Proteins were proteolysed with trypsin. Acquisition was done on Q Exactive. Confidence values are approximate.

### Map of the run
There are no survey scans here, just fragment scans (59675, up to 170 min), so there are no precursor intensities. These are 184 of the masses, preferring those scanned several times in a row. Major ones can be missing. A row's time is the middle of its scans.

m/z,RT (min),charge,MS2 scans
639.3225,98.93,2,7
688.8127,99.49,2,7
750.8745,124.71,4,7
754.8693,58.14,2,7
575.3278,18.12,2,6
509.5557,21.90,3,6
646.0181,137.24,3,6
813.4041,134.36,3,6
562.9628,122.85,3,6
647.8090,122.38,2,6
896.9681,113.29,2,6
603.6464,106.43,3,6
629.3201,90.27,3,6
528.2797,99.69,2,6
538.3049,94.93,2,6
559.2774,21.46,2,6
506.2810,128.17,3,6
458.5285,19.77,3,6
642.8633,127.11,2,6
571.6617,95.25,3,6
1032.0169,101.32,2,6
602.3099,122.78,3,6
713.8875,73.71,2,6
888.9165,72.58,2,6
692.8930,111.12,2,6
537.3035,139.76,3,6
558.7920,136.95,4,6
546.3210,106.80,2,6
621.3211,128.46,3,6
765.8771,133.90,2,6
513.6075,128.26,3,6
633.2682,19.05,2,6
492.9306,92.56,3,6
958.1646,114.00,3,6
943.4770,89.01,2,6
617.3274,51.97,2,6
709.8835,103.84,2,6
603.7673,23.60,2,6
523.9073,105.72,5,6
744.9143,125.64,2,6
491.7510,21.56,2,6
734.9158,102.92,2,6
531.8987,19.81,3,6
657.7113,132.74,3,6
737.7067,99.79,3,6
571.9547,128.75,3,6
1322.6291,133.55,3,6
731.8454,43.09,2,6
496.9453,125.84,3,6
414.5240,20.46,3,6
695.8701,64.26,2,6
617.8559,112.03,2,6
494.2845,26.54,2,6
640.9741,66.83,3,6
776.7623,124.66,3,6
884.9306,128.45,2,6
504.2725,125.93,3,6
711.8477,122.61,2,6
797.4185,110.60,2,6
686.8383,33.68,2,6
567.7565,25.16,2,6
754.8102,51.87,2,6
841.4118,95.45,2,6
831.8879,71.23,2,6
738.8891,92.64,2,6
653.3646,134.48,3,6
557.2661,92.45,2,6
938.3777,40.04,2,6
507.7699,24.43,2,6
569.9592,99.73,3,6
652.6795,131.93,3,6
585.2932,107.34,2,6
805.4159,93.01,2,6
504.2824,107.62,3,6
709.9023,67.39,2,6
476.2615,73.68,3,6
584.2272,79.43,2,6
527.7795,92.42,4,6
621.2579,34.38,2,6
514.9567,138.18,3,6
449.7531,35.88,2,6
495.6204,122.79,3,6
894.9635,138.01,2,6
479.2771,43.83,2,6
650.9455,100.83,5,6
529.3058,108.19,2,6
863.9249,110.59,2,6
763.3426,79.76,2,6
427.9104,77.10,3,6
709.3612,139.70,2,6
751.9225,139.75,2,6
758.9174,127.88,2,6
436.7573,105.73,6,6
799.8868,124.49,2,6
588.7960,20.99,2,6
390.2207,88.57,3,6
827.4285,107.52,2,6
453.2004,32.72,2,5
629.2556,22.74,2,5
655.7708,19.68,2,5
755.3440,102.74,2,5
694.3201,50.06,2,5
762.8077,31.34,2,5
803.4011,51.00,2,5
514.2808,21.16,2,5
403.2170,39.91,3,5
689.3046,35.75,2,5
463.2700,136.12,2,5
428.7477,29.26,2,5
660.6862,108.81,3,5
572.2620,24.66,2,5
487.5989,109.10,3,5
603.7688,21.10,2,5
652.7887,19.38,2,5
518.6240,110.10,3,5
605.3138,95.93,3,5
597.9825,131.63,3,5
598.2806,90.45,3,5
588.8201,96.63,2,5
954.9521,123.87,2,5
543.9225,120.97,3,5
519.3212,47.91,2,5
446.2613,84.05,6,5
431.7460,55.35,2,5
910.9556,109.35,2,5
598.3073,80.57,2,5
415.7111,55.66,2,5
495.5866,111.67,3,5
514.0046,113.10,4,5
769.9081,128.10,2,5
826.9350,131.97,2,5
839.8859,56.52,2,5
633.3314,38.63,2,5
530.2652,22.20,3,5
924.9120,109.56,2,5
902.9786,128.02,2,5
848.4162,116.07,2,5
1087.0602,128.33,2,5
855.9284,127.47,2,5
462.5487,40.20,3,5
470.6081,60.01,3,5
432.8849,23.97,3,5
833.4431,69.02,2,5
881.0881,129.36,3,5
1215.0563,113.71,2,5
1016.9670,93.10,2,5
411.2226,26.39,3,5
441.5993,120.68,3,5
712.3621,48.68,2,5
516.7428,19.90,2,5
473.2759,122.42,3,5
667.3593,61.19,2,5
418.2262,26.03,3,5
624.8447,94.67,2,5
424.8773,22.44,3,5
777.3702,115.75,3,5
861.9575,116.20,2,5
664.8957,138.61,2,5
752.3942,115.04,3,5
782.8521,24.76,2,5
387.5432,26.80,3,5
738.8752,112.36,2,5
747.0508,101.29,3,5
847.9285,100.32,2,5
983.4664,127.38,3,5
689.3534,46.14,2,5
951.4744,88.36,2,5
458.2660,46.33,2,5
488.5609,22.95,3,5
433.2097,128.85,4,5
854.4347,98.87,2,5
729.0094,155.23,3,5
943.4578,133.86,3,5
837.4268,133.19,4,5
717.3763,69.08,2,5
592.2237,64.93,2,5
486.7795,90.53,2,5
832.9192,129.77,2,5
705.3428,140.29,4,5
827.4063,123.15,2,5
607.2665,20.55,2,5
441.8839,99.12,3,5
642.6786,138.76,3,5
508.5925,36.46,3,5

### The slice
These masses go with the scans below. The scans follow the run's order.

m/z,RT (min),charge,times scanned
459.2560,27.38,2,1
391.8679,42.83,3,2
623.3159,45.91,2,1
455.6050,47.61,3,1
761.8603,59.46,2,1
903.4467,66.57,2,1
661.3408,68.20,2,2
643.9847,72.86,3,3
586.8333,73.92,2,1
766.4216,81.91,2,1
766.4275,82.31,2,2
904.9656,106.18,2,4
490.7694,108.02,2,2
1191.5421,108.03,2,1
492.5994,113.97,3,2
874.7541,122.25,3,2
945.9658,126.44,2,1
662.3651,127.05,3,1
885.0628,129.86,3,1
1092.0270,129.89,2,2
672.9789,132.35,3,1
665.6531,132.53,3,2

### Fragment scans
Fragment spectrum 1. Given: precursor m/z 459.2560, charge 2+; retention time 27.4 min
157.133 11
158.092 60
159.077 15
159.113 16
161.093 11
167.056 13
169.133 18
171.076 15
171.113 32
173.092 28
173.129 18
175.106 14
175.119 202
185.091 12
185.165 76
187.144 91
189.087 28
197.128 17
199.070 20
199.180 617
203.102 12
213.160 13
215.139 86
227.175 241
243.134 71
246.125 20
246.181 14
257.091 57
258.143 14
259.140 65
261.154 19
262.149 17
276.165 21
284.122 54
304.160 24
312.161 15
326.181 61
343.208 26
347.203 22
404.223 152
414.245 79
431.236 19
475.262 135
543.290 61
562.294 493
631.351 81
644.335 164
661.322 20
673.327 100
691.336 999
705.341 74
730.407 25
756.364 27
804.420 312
Ion assignments: 175.119 is y1 | 276.165 is y2 | 347.203 is y3 | 404.223 is y4 | 475.262 is y5 | 562.294 is y6 | 691.336 is y7 | 804.420 is y8 | 227.175 is b2 | 158.092 is y1-NH3 | 259.140 is y2-NH3 | 673.327 is y7-H2O | 199.180 is a2 | 159.077 is int SA | 173.092 is int AT | 215.139 is int LE-CO | 243.134 is int LE
Proposed peptide: ILESAGATR (prob. 99%)

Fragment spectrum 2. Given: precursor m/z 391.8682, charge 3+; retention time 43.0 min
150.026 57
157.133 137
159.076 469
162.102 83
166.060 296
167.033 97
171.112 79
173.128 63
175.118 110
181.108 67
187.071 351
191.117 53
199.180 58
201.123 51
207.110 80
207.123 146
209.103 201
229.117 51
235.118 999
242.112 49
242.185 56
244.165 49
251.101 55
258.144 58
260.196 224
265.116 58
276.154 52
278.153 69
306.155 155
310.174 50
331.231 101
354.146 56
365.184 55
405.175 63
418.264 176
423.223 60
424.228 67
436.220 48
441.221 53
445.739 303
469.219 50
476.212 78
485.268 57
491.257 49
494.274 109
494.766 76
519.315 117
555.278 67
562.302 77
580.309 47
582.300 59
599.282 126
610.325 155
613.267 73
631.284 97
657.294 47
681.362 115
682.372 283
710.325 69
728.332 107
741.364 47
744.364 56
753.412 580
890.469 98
Ion assignments: 260.196 is y2 | 331.231 is y3 | 418.264 is y4 | 519.315 is y5 | 682.372 is y6 | 753.412 is y7 | 890.469 is y8 | 445.739 is y8(2+) | 187.071 is b2 | 242.185 is y2-H2O | 201.123 is y4-NH3(2+) | 159.076 is a2 | 306.155 is int PHA | 469.219 is int PHAY | 657.294 is int PHAYTS
Proposed peptide: ADPHAYTSALK (prob. 99%)

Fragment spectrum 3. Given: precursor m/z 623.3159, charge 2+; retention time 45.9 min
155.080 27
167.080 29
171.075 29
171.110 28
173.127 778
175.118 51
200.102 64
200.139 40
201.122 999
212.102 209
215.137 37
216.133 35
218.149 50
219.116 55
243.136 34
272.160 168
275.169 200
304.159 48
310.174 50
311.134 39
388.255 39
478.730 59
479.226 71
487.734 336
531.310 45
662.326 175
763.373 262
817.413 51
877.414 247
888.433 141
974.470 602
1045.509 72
Ion assignments: 218.149 is y2 | 275.169 is y3 | 388.255 is y4 | 662.326 is y6 | 763.373 is y7 | 877.414 is y8 | 974.470 is y9 | 487.734 is y9(2+) | 1045.509 is y10 | 201.122 is b2 | 272.160 is b3 | 200.139 is y2-H2O | 478.730 is y9-H2O(2+) | 479.226 is y9-NH3(2+) | 173.127 is a2 | 212.102 is int PN
Proposed peptide: SLAPNTC(cam)NIGAK (prob. 99%)

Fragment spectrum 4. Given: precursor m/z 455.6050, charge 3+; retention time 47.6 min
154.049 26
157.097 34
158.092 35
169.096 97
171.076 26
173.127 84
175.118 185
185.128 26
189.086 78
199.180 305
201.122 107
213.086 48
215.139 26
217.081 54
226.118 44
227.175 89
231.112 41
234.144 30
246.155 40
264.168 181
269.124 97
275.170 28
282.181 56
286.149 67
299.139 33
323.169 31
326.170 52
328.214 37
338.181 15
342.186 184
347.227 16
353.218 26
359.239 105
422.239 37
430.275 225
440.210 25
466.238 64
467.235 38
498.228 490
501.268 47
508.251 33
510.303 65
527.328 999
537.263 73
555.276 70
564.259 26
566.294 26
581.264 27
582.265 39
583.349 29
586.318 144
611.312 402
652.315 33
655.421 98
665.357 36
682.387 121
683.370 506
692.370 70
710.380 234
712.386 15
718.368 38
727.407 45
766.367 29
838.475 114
Ion assignments: 175.118 is y1 | 246.155 is y2 | 359.239 is y3 | 838.475 is y6 | 227.175 is b2 | 158.092 is y1-NH3 | 199.180 is a2
Proposed peptide: LLDAIRWHLAR isolated at M+1 (prob. 50%); or something else (prob. 50%)

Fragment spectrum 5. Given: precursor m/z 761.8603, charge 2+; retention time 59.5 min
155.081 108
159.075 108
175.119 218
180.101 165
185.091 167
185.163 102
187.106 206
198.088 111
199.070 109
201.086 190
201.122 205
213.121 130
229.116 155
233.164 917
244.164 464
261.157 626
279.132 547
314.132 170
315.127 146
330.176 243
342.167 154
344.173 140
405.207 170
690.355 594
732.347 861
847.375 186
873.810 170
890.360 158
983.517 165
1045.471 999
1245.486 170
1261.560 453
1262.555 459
Ion assignments: 175.119 is y1 | 405.207 is y3 | 732.347 is y6 | 847.375 is y7 | 1045.471 is y9 | 1261.560 is y11 | 261.157 is b2 | 330.176 is b3-H2O | 233.164 is a2 | 314.132 is int SEP | 1262.555 is y11 M+1
Proposed peptide: IFSEPTDPTETER isolated at M+1 (prob. 99%)

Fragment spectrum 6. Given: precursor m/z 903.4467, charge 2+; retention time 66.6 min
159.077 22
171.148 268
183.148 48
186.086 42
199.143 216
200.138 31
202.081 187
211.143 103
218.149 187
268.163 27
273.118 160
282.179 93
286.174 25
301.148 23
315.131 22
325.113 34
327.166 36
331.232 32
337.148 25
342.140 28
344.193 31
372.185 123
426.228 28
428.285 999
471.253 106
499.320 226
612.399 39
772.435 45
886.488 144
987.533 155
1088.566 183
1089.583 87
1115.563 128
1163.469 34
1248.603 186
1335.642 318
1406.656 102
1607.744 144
Ion assignments: 218.149 is y2 | 331.232 is y3 | 428.285 is y4 | 499.320 is y5 | 612.399 is y6 | 772.435 is y7 | 987.533 is y9 | 1088.566 is y10 | 1248.603 is y11 | 1335.642 is y12 | 471.253 is b5 | 200.138 is y2-H2O | 282.179 is b3-H2O | 183.148 is int PL-CO | 202.081 is int SN | 211.143 is int PL | 301.148 is int VSN
Proposed peptide: LVSNGSC(cam)TTNC(cam)LAPLAK (prob. 99%)

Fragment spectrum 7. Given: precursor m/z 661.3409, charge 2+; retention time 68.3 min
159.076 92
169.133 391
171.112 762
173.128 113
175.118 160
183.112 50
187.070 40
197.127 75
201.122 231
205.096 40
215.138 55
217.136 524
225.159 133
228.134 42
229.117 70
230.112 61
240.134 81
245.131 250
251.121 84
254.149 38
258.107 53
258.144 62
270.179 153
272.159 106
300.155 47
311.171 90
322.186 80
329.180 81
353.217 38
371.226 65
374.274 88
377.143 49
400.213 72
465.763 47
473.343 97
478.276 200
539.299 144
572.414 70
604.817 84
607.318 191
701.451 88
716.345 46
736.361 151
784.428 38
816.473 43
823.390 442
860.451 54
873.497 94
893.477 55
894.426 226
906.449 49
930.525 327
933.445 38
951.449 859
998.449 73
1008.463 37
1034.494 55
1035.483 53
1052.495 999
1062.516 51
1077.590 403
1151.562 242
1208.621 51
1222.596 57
Ion assignments: 175.118 is y1 | 322.186 is y2 | 478.276 is y4 | 607.318 is y5 | 736.361 is y6 | 823.390 is y7 | 894.426 is y8 | 951.449 is y9 | 1052.495 is y10 | 1151.562 is y11 | 1222.596 is y12 | 171.112 is b2 | 270.179 is b3 | 371.226 is b4 | 933.445 is y9-H2O | 1034.494 is y10-H2O | 353.217 is b4-H2O | 159.076 is int TG | 173.128 is int VT-CO | 183.112 is int VT-H2O | 187.070 is int EG | 201.122 is int VT | 230.112 is int TGA | 240.134 is int VTG-H2O | 254.149 is int AVT-H2O | 258.144 is int VTG | 272.159 is int AVT | 329.180 is int AVTG
Proposed peptide: VAVTGASEEGVFR (prob. 99%)

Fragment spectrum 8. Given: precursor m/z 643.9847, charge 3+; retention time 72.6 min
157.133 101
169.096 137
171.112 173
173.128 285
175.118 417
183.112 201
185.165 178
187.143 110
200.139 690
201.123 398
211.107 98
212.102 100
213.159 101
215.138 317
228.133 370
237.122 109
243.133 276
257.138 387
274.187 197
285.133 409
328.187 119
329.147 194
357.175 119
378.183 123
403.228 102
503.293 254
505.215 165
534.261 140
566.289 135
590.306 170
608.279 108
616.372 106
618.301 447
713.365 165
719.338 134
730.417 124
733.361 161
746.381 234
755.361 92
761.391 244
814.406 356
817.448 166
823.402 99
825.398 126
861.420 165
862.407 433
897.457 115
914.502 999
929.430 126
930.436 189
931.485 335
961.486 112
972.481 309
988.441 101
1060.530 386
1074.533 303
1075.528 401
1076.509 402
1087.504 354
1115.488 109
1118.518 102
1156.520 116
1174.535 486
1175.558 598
Ion assignments: none made
Proposed peptide: unknown

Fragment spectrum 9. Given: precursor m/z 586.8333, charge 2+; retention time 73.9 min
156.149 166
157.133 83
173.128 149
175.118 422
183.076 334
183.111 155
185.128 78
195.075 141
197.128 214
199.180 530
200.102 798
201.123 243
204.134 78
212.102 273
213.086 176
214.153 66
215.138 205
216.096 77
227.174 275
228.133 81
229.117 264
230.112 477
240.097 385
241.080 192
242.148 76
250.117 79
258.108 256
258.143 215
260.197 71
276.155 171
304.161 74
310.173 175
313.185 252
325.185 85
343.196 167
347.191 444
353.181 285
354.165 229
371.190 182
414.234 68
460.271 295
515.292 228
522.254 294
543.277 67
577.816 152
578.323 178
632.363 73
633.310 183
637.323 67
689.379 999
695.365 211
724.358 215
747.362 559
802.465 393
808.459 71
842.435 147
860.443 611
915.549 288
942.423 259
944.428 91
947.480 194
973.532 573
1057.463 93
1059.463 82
Ion assignments: none made
Proposed peptide: unassigned

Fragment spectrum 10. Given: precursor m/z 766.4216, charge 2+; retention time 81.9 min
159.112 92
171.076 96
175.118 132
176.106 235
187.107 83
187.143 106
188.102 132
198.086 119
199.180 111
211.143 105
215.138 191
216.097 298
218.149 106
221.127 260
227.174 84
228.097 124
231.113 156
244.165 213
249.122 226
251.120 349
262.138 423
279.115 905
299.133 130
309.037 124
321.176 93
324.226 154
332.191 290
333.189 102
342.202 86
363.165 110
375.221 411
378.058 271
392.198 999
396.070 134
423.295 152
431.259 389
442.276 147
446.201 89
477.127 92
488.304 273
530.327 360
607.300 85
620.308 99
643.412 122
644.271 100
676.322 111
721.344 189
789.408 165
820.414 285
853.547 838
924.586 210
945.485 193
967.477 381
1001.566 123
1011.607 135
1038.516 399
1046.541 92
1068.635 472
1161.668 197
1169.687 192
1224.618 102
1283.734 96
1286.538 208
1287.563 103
Ion assignments: 218.149 is y2 | 332.191 is y3 | 431.259 is y4 | 530.327 is y5 | 643.412 is y6 | 853.547 is y8 | 924.586 is y9 | 1011.607 is y10 | 1068.635 is y11 | 1169.687 is y12 | 1283.734 is y13 | 249.122 is b2 | 363.165 is b3 | 231.113 is b2-H2O | 446.201 is b4-H2O | 221.127 is a2 | 198.086 is int GSA-H2O | 216.097 is int GSA | 324.226 is int PLI | 423.295 is int PLIV
Proposed peptide: FTNTGSAPLIVVNAK (prob. 90%)

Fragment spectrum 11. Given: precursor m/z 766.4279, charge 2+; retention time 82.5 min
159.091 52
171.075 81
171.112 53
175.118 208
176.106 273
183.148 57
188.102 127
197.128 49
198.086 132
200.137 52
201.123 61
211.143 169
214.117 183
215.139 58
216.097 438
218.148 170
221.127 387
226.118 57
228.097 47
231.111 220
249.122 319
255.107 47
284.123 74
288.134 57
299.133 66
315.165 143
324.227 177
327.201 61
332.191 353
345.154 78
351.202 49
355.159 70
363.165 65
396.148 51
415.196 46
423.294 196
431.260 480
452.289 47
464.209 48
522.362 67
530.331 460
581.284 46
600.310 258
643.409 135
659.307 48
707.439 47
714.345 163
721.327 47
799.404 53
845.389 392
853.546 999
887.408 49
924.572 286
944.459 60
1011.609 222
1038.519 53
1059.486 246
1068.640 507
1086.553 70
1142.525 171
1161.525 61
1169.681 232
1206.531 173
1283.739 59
Same precursor as scan 10. Recurring here: scan 10's y5, y6, y8, y9, y10, y11, y12 and y13.
Ion assignments: 218.148 is y2 | 332.191 is y3 | 431.260 is y4 | 530.331 is y5 | 643.409 is y6 | 853.546 is y8 | 924.572 is y9 | 1011.609 is y10 | 1068.640 is y11 | 1169.681 is y12 | 1283.739 is y13 | 249.122 is b2 | 363.165 is b3 | 464.209 is b4 | 200.137 is y2-H2O | 201.123 is y2-NH3 | 315.165 is y3-NH3 | 231.111 is b2-H2O | 345.154 is b3-H2O | 221.127 is a2 | 183.148 is int PL-CO | 188.102 is int TN-CO | 198.086 is int TN-H2O | 211.143 is int PL | 216.097 is int TN | 324.227 is int PLI | 423.294 is int PLIV | 522.362 is int PLIVV
Proposed peptide: FTNTGSAPLIVVNAK (prob. 99%)
Apparently also in the isolation window: GGVIM(ox)DVMNPEQAR, charge 2, m/z 766.86; its peaks: 175.118 is y1 | 214.117 is b3 | 327.201 is b4 | 600.310 is y5 | 714.345 is y6 | 845.389 is y7 | 944.459 is y8 | 1059.486 is y9

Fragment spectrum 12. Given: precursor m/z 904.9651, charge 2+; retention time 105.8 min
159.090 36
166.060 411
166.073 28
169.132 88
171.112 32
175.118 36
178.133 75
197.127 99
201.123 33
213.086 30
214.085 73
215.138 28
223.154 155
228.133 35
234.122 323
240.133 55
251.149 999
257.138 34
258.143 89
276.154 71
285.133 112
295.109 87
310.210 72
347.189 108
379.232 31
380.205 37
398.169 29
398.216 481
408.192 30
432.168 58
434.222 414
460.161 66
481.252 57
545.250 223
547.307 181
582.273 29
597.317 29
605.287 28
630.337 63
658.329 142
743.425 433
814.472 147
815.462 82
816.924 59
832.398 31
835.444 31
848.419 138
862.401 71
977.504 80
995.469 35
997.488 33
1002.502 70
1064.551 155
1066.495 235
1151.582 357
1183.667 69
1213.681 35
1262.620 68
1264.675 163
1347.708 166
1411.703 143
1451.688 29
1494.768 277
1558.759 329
Ion assignments: 276.154 is y2 | 347.189 is y3 | 434.222 is y4 | 547.307 is y5 | 743.425 is y7 | 814.472 is y8 | 977.504 is y9 | 1064.551 is y10 | 1151.582 is y11 | 1264.675 is y12 | 1411.703 is y13 | 1558.759 is y14 | 848.419 is y15(2+) | 251.149 is b2 | 398.216 is b3 | 545.250 is b4 | 658.329 is b5 | 832.398 is b7 | 995.469 is b8 | 1066.495 is b9 | 582.273 is b10(2+) | 1262.620 is b11 | 258.143 is y2-H2O | 1347.708 is y13-CH4SO | 1494.768 is y14-CH4SO | 380.205 is b3-H2O | 481.252 is b4-CH4SO | 1002.502 is b9-CH4SO | 223.154 is a2 | 630.337 is a5 | 169.132 is int PV-CO | 197.127 is int PV | 201.123 is int LS | 257.138 is int HF-CO | 285.133 is int HF | 295.109 is int FM(ox) | 310.210 is int PVI | 408.192 is int FM(ox)L | 432.168 is int HFM(ox) | 597.317 is int PVISAE
Proposed peptide: IHFM(ox)LSSYAPVISAEK (prob. 99%)

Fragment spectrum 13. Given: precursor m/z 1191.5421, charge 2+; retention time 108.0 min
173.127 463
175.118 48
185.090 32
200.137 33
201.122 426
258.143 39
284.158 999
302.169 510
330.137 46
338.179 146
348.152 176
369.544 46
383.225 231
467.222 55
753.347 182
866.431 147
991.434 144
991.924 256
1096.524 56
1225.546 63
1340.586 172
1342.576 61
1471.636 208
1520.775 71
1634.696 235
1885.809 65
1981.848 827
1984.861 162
Ion assignments: 175.118 is y1 | 338.179 is y2 | 467.222 is y3 | 753.347 is y6 | 866.431 is y7 | 1096.524 is y9 | 1225.546 is y10 | 1340.586 is y11 | 1471.636 is y12 | 1634.696 is y13 | 1981.848 is y16 | 991.434 is y16(2+) | 201.122 is b2 | 302.169 is b3 | 284.158 is b3-H2O | 383.225 is b4-H2O | 173.127 is a2 | 185.090 is int PS | 348.152 is int PSY
Proposed peptide: TVTVPSYYMDETEITNAEYR (prob. 99%)

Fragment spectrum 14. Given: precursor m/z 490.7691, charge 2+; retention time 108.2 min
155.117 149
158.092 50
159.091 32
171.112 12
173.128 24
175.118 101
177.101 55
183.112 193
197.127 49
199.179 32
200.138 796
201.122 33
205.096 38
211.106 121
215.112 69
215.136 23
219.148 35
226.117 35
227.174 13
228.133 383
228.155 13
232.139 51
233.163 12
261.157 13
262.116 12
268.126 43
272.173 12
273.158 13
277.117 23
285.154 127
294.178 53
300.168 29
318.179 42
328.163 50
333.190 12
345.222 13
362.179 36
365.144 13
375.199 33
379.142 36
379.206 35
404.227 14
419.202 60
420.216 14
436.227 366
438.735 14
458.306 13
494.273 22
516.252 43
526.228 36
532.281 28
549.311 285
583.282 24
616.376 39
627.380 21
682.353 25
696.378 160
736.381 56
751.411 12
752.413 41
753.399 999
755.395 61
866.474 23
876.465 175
Ion assignments: 175.118 is y1 | 232.139 is y2 | 379.206 is y3 | 436.227 is y4 | 549.311 is y5 | 696.378 is y6 | 753.399 is y7 | 228.133 is b2 | 285.154 is b3 | 158.092 is y1-NH3 | 215.112 is y2-NH3 | 362.179 is y3-NH3 | 419.202 is y4-NH3 | 532.281 is y5-NH3 | 211.106 is b2-NH3 | 268.126 is b3-NH3 | 200.138 is a2 | 171.112 is int LG | 177.101 is int GF-CO | 205.096 is int GF | 233.163 is int FI-CO | 261.157 is int FI | 262.116 is int GFG | 318.179 is int LGF | 375.199 is int GFIG
Proposed peptide: NLGFIGFGR (prob. 99%)

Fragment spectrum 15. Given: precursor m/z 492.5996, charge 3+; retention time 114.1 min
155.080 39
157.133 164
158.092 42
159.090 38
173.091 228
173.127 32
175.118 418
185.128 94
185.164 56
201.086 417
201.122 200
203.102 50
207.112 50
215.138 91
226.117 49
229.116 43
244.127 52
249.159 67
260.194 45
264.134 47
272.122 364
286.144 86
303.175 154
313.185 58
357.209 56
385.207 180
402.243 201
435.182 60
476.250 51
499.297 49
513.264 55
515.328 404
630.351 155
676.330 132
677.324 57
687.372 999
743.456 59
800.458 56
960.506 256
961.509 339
Ion assignments: 175.118 is y1 | 303.175 is y2 | 402.243 is y3 | 515.328 is y4 | 630.351 is y5 | 687.372 is y6 | 800.458 is y7 | 201.086 is b2 | 272.122 is b3 | 385.207 is b4 | 513.264 is b5 | 676.330 is b6 | 158.092 is y1-NH3 | 173.091 is a2 | 244.127 is a3 | 357.209 is a4 | 157.133 is int AI-CO | 185.128 is int AI | 201.122 is int DL-CO | 229.116 is int DL | 313.185 is int AIQ | 476.250 is int AIQY
Proposed peptide: AEAIQYIGDLVQR (prob. 99%)

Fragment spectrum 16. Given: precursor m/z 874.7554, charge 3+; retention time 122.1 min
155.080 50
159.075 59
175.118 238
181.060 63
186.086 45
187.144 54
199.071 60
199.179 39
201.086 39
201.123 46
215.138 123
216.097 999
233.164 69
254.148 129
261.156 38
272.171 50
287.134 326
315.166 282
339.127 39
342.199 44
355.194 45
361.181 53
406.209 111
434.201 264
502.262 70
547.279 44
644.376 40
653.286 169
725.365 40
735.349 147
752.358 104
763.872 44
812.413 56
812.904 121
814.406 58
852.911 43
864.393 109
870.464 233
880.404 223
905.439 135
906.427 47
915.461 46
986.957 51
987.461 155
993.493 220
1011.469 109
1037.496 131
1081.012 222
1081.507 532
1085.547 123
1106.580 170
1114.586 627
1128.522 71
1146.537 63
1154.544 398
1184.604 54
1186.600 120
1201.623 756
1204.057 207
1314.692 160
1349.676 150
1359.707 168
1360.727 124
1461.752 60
Ion assignments: 175.118 is y1 | 361.181 is y3 | 653.286 is y5 | 752.358 is y6 | 880.404 is y7 | 993.493 is y8 | 1106.580 is y9 | 1359.707 is y12 | 905.439 is y16(2+) | 986.957 is y17(2+) | 1037.496 is y18(2+) | 1081.012 is y19(2+) | 1154.544 is y20(2+) | 1204.057 is y21(2+) | 216.097 is b2 | 315.166 is b3 | 287.134 is y2-NH3 | 199.071 is b2-NH3 | 155.080 is int PG | 254.148 is int PGV | 1081.507 is y19(2+) M+1
Proposed peptide: SQVFSTYADNQPGVLIQVYEGER with a sodium ion in place of a proton (+21.982 Da) (unlocalised) (prob. 90%)

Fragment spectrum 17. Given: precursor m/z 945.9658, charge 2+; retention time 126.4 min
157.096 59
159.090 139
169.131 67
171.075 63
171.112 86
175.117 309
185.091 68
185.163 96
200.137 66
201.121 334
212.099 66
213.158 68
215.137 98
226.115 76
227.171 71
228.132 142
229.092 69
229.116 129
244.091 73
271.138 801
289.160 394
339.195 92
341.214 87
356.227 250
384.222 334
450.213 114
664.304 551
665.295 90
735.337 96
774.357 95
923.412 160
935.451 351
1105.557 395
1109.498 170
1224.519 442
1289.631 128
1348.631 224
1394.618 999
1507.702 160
Ion assignments: 175.117 is y1 | 289.160 is y2 | 664.304 is y5 | 1109.498 is y9 | 1224.519 is y10 | 1394.618 is y12 | 1507.702 is y13 | 157.096 is b2 | 271.138 is b3 | 384.222 is b4 | 774.357 is y6-H2O | 356.227 is a4 | 171.112 is int LG | 200.137 is int NL-CO | 201.121 is int ID-CO | 226.115 is int QP | 228.132 is int NL | 229.116 is int ID | 341.214 is int NLL
Proposed peptide: GVNLLGIDSVMQPYDNR (prob. 90%)

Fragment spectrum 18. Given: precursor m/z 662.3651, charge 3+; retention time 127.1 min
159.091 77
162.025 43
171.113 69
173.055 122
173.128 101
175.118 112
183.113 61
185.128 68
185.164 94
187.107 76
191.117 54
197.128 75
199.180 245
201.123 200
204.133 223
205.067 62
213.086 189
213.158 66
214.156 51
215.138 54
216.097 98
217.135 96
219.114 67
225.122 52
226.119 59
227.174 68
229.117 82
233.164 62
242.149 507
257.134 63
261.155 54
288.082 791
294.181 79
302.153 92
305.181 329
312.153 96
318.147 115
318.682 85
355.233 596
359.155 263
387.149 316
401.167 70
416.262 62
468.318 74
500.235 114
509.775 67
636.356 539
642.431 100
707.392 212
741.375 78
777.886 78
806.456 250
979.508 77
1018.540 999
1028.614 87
Ion assignments: 175.118 is y1 | 636.356 is y6 | 318.682 is y6(2+) | 707.392 is y7 | 806.456 is y8 | 1018.540 is y10 | 509.775 is y10(2+) | 173.055 is b2 | 288.082 is b3 | 387.149 is b4 | 500.235 is b5 | 741.375 is b7 | 359.155 is a4 | 171.113 is int VA | 185.164 is int VI-CO | 199.180 is int II-CO | 213.086 is int PD | 213.158 is int VI | 214.156 is int IQ-CO | 226.119 is int APG | 227.174 is int II | 242.149 is int IQ | 312.153 is int PDV | 355.233 is int IIQ | 468.318 is int IIQL
Proposed peptide: DGDVIIQLLPDVAPGHVAR (prob. 99%)

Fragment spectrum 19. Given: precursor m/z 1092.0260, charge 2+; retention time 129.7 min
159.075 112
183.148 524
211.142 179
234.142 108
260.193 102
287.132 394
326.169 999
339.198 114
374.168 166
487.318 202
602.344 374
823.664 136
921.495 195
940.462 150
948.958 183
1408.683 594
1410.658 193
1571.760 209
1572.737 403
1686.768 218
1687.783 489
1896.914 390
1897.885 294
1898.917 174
Ion assignments: 260.193 is y2 | 487.318 is y4 | 602.344 is y5 | 921.495 is y8 | 1408.683 is y13 | 1686.768 is y15 | 1896.914 is y17 | 948.958 is y17(2+) | 159.075 is b2 | 287.132 is b3 | 183.148 is int PL-CO | 211.142 is int PL | 326.169 is int PLD | 339.198 is int QPL
Proposed peptide: TGQPLDYGDDSLGYVDNILK (prob. 90%)

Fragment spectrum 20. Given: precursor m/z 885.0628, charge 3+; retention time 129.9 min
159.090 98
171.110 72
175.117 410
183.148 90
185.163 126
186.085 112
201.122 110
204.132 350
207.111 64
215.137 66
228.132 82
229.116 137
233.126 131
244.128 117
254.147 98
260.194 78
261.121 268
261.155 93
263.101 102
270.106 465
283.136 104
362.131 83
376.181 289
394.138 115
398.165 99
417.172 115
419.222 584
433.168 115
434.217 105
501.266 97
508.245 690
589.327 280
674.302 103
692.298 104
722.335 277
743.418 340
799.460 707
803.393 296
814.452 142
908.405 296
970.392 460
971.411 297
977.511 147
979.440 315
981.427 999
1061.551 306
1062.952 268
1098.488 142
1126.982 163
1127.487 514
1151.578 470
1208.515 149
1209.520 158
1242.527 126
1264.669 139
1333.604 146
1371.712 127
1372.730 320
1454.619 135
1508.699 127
Ion assignments: 175.117 is y1 | 508.245 is y4 | 722.335 is y6 | 908.405 is y8 | 979.440 is y9 | 981.427 is y17(2+) | 1062.952 is y18(2+) | 1098.488 is y19(2+) | 1126.982 is y20(2+) | 171.110 is b2 | 254.147 is b3-H2O | 674.302 is b7-H2O
Proposed peptide: LGTEGAYPPYNFINDAGEVDGFER plus a sodium ion in place of a proton (+21.982 Da), site not determined (prob. 40%); or something else (prob. 60%)

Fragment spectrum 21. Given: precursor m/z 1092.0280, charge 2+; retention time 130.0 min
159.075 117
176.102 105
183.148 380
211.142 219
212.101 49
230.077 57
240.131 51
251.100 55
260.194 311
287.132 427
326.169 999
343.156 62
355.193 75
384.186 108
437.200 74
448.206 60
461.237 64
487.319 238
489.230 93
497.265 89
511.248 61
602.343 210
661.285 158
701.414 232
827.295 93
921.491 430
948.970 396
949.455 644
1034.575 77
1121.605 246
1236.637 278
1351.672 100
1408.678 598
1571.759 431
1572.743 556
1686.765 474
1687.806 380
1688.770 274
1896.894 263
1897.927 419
Same precursor as scan 19 and at about the same time. Recurring here: that scan's y2, y4, y5, y8, y13, y15, y17 and y17(2+).
Ion assignments: 260.194 is y2 | 487.319 is y4 | 602.343 is y5 | 701.414 is y6 | 921.491 is y8 | 1034.575 is y9 | 1121.605 is y10 | 1236.637 is y11 | 1351.672 is y12 | 1408.678 is y13 | 1571.759 is y14 | 1686.765 is y15 | 1896.894 is y17 | 948.970 is y17(2+) | 159.075 is b2 | 287.132 is b3 | 384.186 is b4 | 497.265 is b5 | 183.148 is int PL-CO | 211.142 is int PL | 230.077 is int DN | 326.169 is int PLD | 343.156 is int DNI | 489.230 is int PLDY
Proposed peptide: TGQPLDYGDDSLGYVDNILK (prob. 99%)

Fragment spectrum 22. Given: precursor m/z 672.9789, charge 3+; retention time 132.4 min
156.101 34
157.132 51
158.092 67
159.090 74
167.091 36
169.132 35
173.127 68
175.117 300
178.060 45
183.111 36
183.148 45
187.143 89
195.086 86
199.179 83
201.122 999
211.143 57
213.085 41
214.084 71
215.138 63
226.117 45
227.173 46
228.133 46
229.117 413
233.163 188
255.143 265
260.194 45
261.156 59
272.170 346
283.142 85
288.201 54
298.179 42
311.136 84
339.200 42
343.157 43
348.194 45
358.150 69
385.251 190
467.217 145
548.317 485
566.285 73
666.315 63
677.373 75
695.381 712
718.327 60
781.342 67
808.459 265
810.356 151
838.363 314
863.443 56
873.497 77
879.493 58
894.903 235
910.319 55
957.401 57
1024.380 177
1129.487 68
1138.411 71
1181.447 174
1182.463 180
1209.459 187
Ion assignments: 175.117 is y1 | 272.170 is y2 | 385.251 is y3 | 548.317 is y4 | 695.381 is y5 | 348.194 is y5(2+) | 808.459 is y6 | 879.493 is y7 | 666.315 is y11(2+) | 781.342 is y13(2+) | 838.363 is y14(2+) | 894.903 is y15(2+) | 229.117 is b2 | 1024.380 is b9 | 1138.411 is b10 | 1209.459 is b11 | 158.092 is y1-NH3 | 255.143 is y2-NH3 | 201.122 is a2 | 183.148 is int IP-CO | 199.179 is int IL-CO | 211.143 is int IP | 227.173 is int IL | 228.133 is int LN | 233.163 is int LF-CO | 261.156 is int LF | 283.142 is int FY-CO | 311.136 is int FY | 343.157 is int LND
Proposed peptide: DILNDDSNDNALFYIPR with a sodium ion in place of a proton (+21.982 Da); the site is not settled (prob. 90%)

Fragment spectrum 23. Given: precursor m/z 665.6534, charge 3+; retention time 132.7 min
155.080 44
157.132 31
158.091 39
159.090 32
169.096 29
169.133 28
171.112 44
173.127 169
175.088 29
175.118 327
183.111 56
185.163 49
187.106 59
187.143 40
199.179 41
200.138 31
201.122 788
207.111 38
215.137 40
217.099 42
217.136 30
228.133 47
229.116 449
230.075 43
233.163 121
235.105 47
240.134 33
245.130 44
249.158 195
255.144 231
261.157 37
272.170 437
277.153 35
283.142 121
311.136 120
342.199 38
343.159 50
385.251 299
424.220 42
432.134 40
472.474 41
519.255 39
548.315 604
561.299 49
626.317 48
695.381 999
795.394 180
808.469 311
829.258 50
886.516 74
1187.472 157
Relative to scan 22, this peptide measures about 21.98 Da lighter. Shared peaks include that scan's b2, y1, y2, y3, y4, y5 and y6. Moved by the same mass: that scan's b11 to 1187.472.
Ion assignments: 175.118 is y1 | 272.170 is y2 | 385.251 is y3 | 548.315 is y4 | 695.381 is y5 | 808.469 is y6 | 229.116 is b2 | 342.199 is b3 | 1187.472 is b11 | 158.091 is y1-NH3 | 255.144 is y2-NH3 | 201.122 is a2 | 200.138 is int LN-CO | 228.133 is int LN | 230.075 is int ND | 233.163 is int LF-CO | 249.158 is int YI-CO | 261.157 is int LF | 277.153 is int YI | 283.142 is int FY-CO | 311.136 is int FY | 343.159 is int LND | 424.220 is int LFY | 432.134 is int NDDS
Proposed peptide: DILNDDSNDNALFYIPR (prob. 99%)

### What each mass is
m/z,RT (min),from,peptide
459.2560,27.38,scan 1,ILESAGATR
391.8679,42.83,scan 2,ADPHAYTSALK
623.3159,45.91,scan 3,SLAPNTC(cam)NIGAK
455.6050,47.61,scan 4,LLDAIRWHLAR isolated at M+1 (uncertain)
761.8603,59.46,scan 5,IFSEPTDPTETER isolated at M+1
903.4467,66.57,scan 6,LVSNGSC(cam)TTNC(cam)LAPLAK
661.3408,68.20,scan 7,VAVTGASEEGVFR
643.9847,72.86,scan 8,unlabelled
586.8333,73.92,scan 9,unlabelled
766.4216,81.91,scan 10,FTNTGSAPLIVVNAK
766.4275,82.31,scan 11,FTNTGSAPLIVVNAK
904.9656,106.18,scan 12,IHFM(ox)LSSYAPVISAEK
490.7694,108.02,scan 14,NLGFIGFGR
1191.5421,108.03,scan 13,TVTVPSYYMDETEITNAEYR
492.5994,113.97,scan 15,AEAIQYIGDLVQR
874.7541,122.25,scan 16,SQVFSTYADNQPGVLIQVYEGER with a sodium ion in place of a proton (+21.982 Da); the site is not settled
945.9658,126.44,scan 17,GVNLLGIDSVMQPYDNR
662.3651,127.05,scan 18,DGDVIIQLLPDVAPGHVAR
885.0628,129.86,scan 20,LGTEGAYPPYNFINDAGEVDGFER with a sodium ion in place of a proton (+21.982 Da) (unlocalised) (only a guess)
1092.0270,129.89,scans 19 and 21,TGQPLDYGDDSLGYVDNILK
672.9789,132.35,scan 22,DILNDDSNDNALFYIPR + a sodium ion in place of a proton (+21.982 Da) (site open)
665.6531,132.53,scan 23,DILNDDSNDNALFYIPR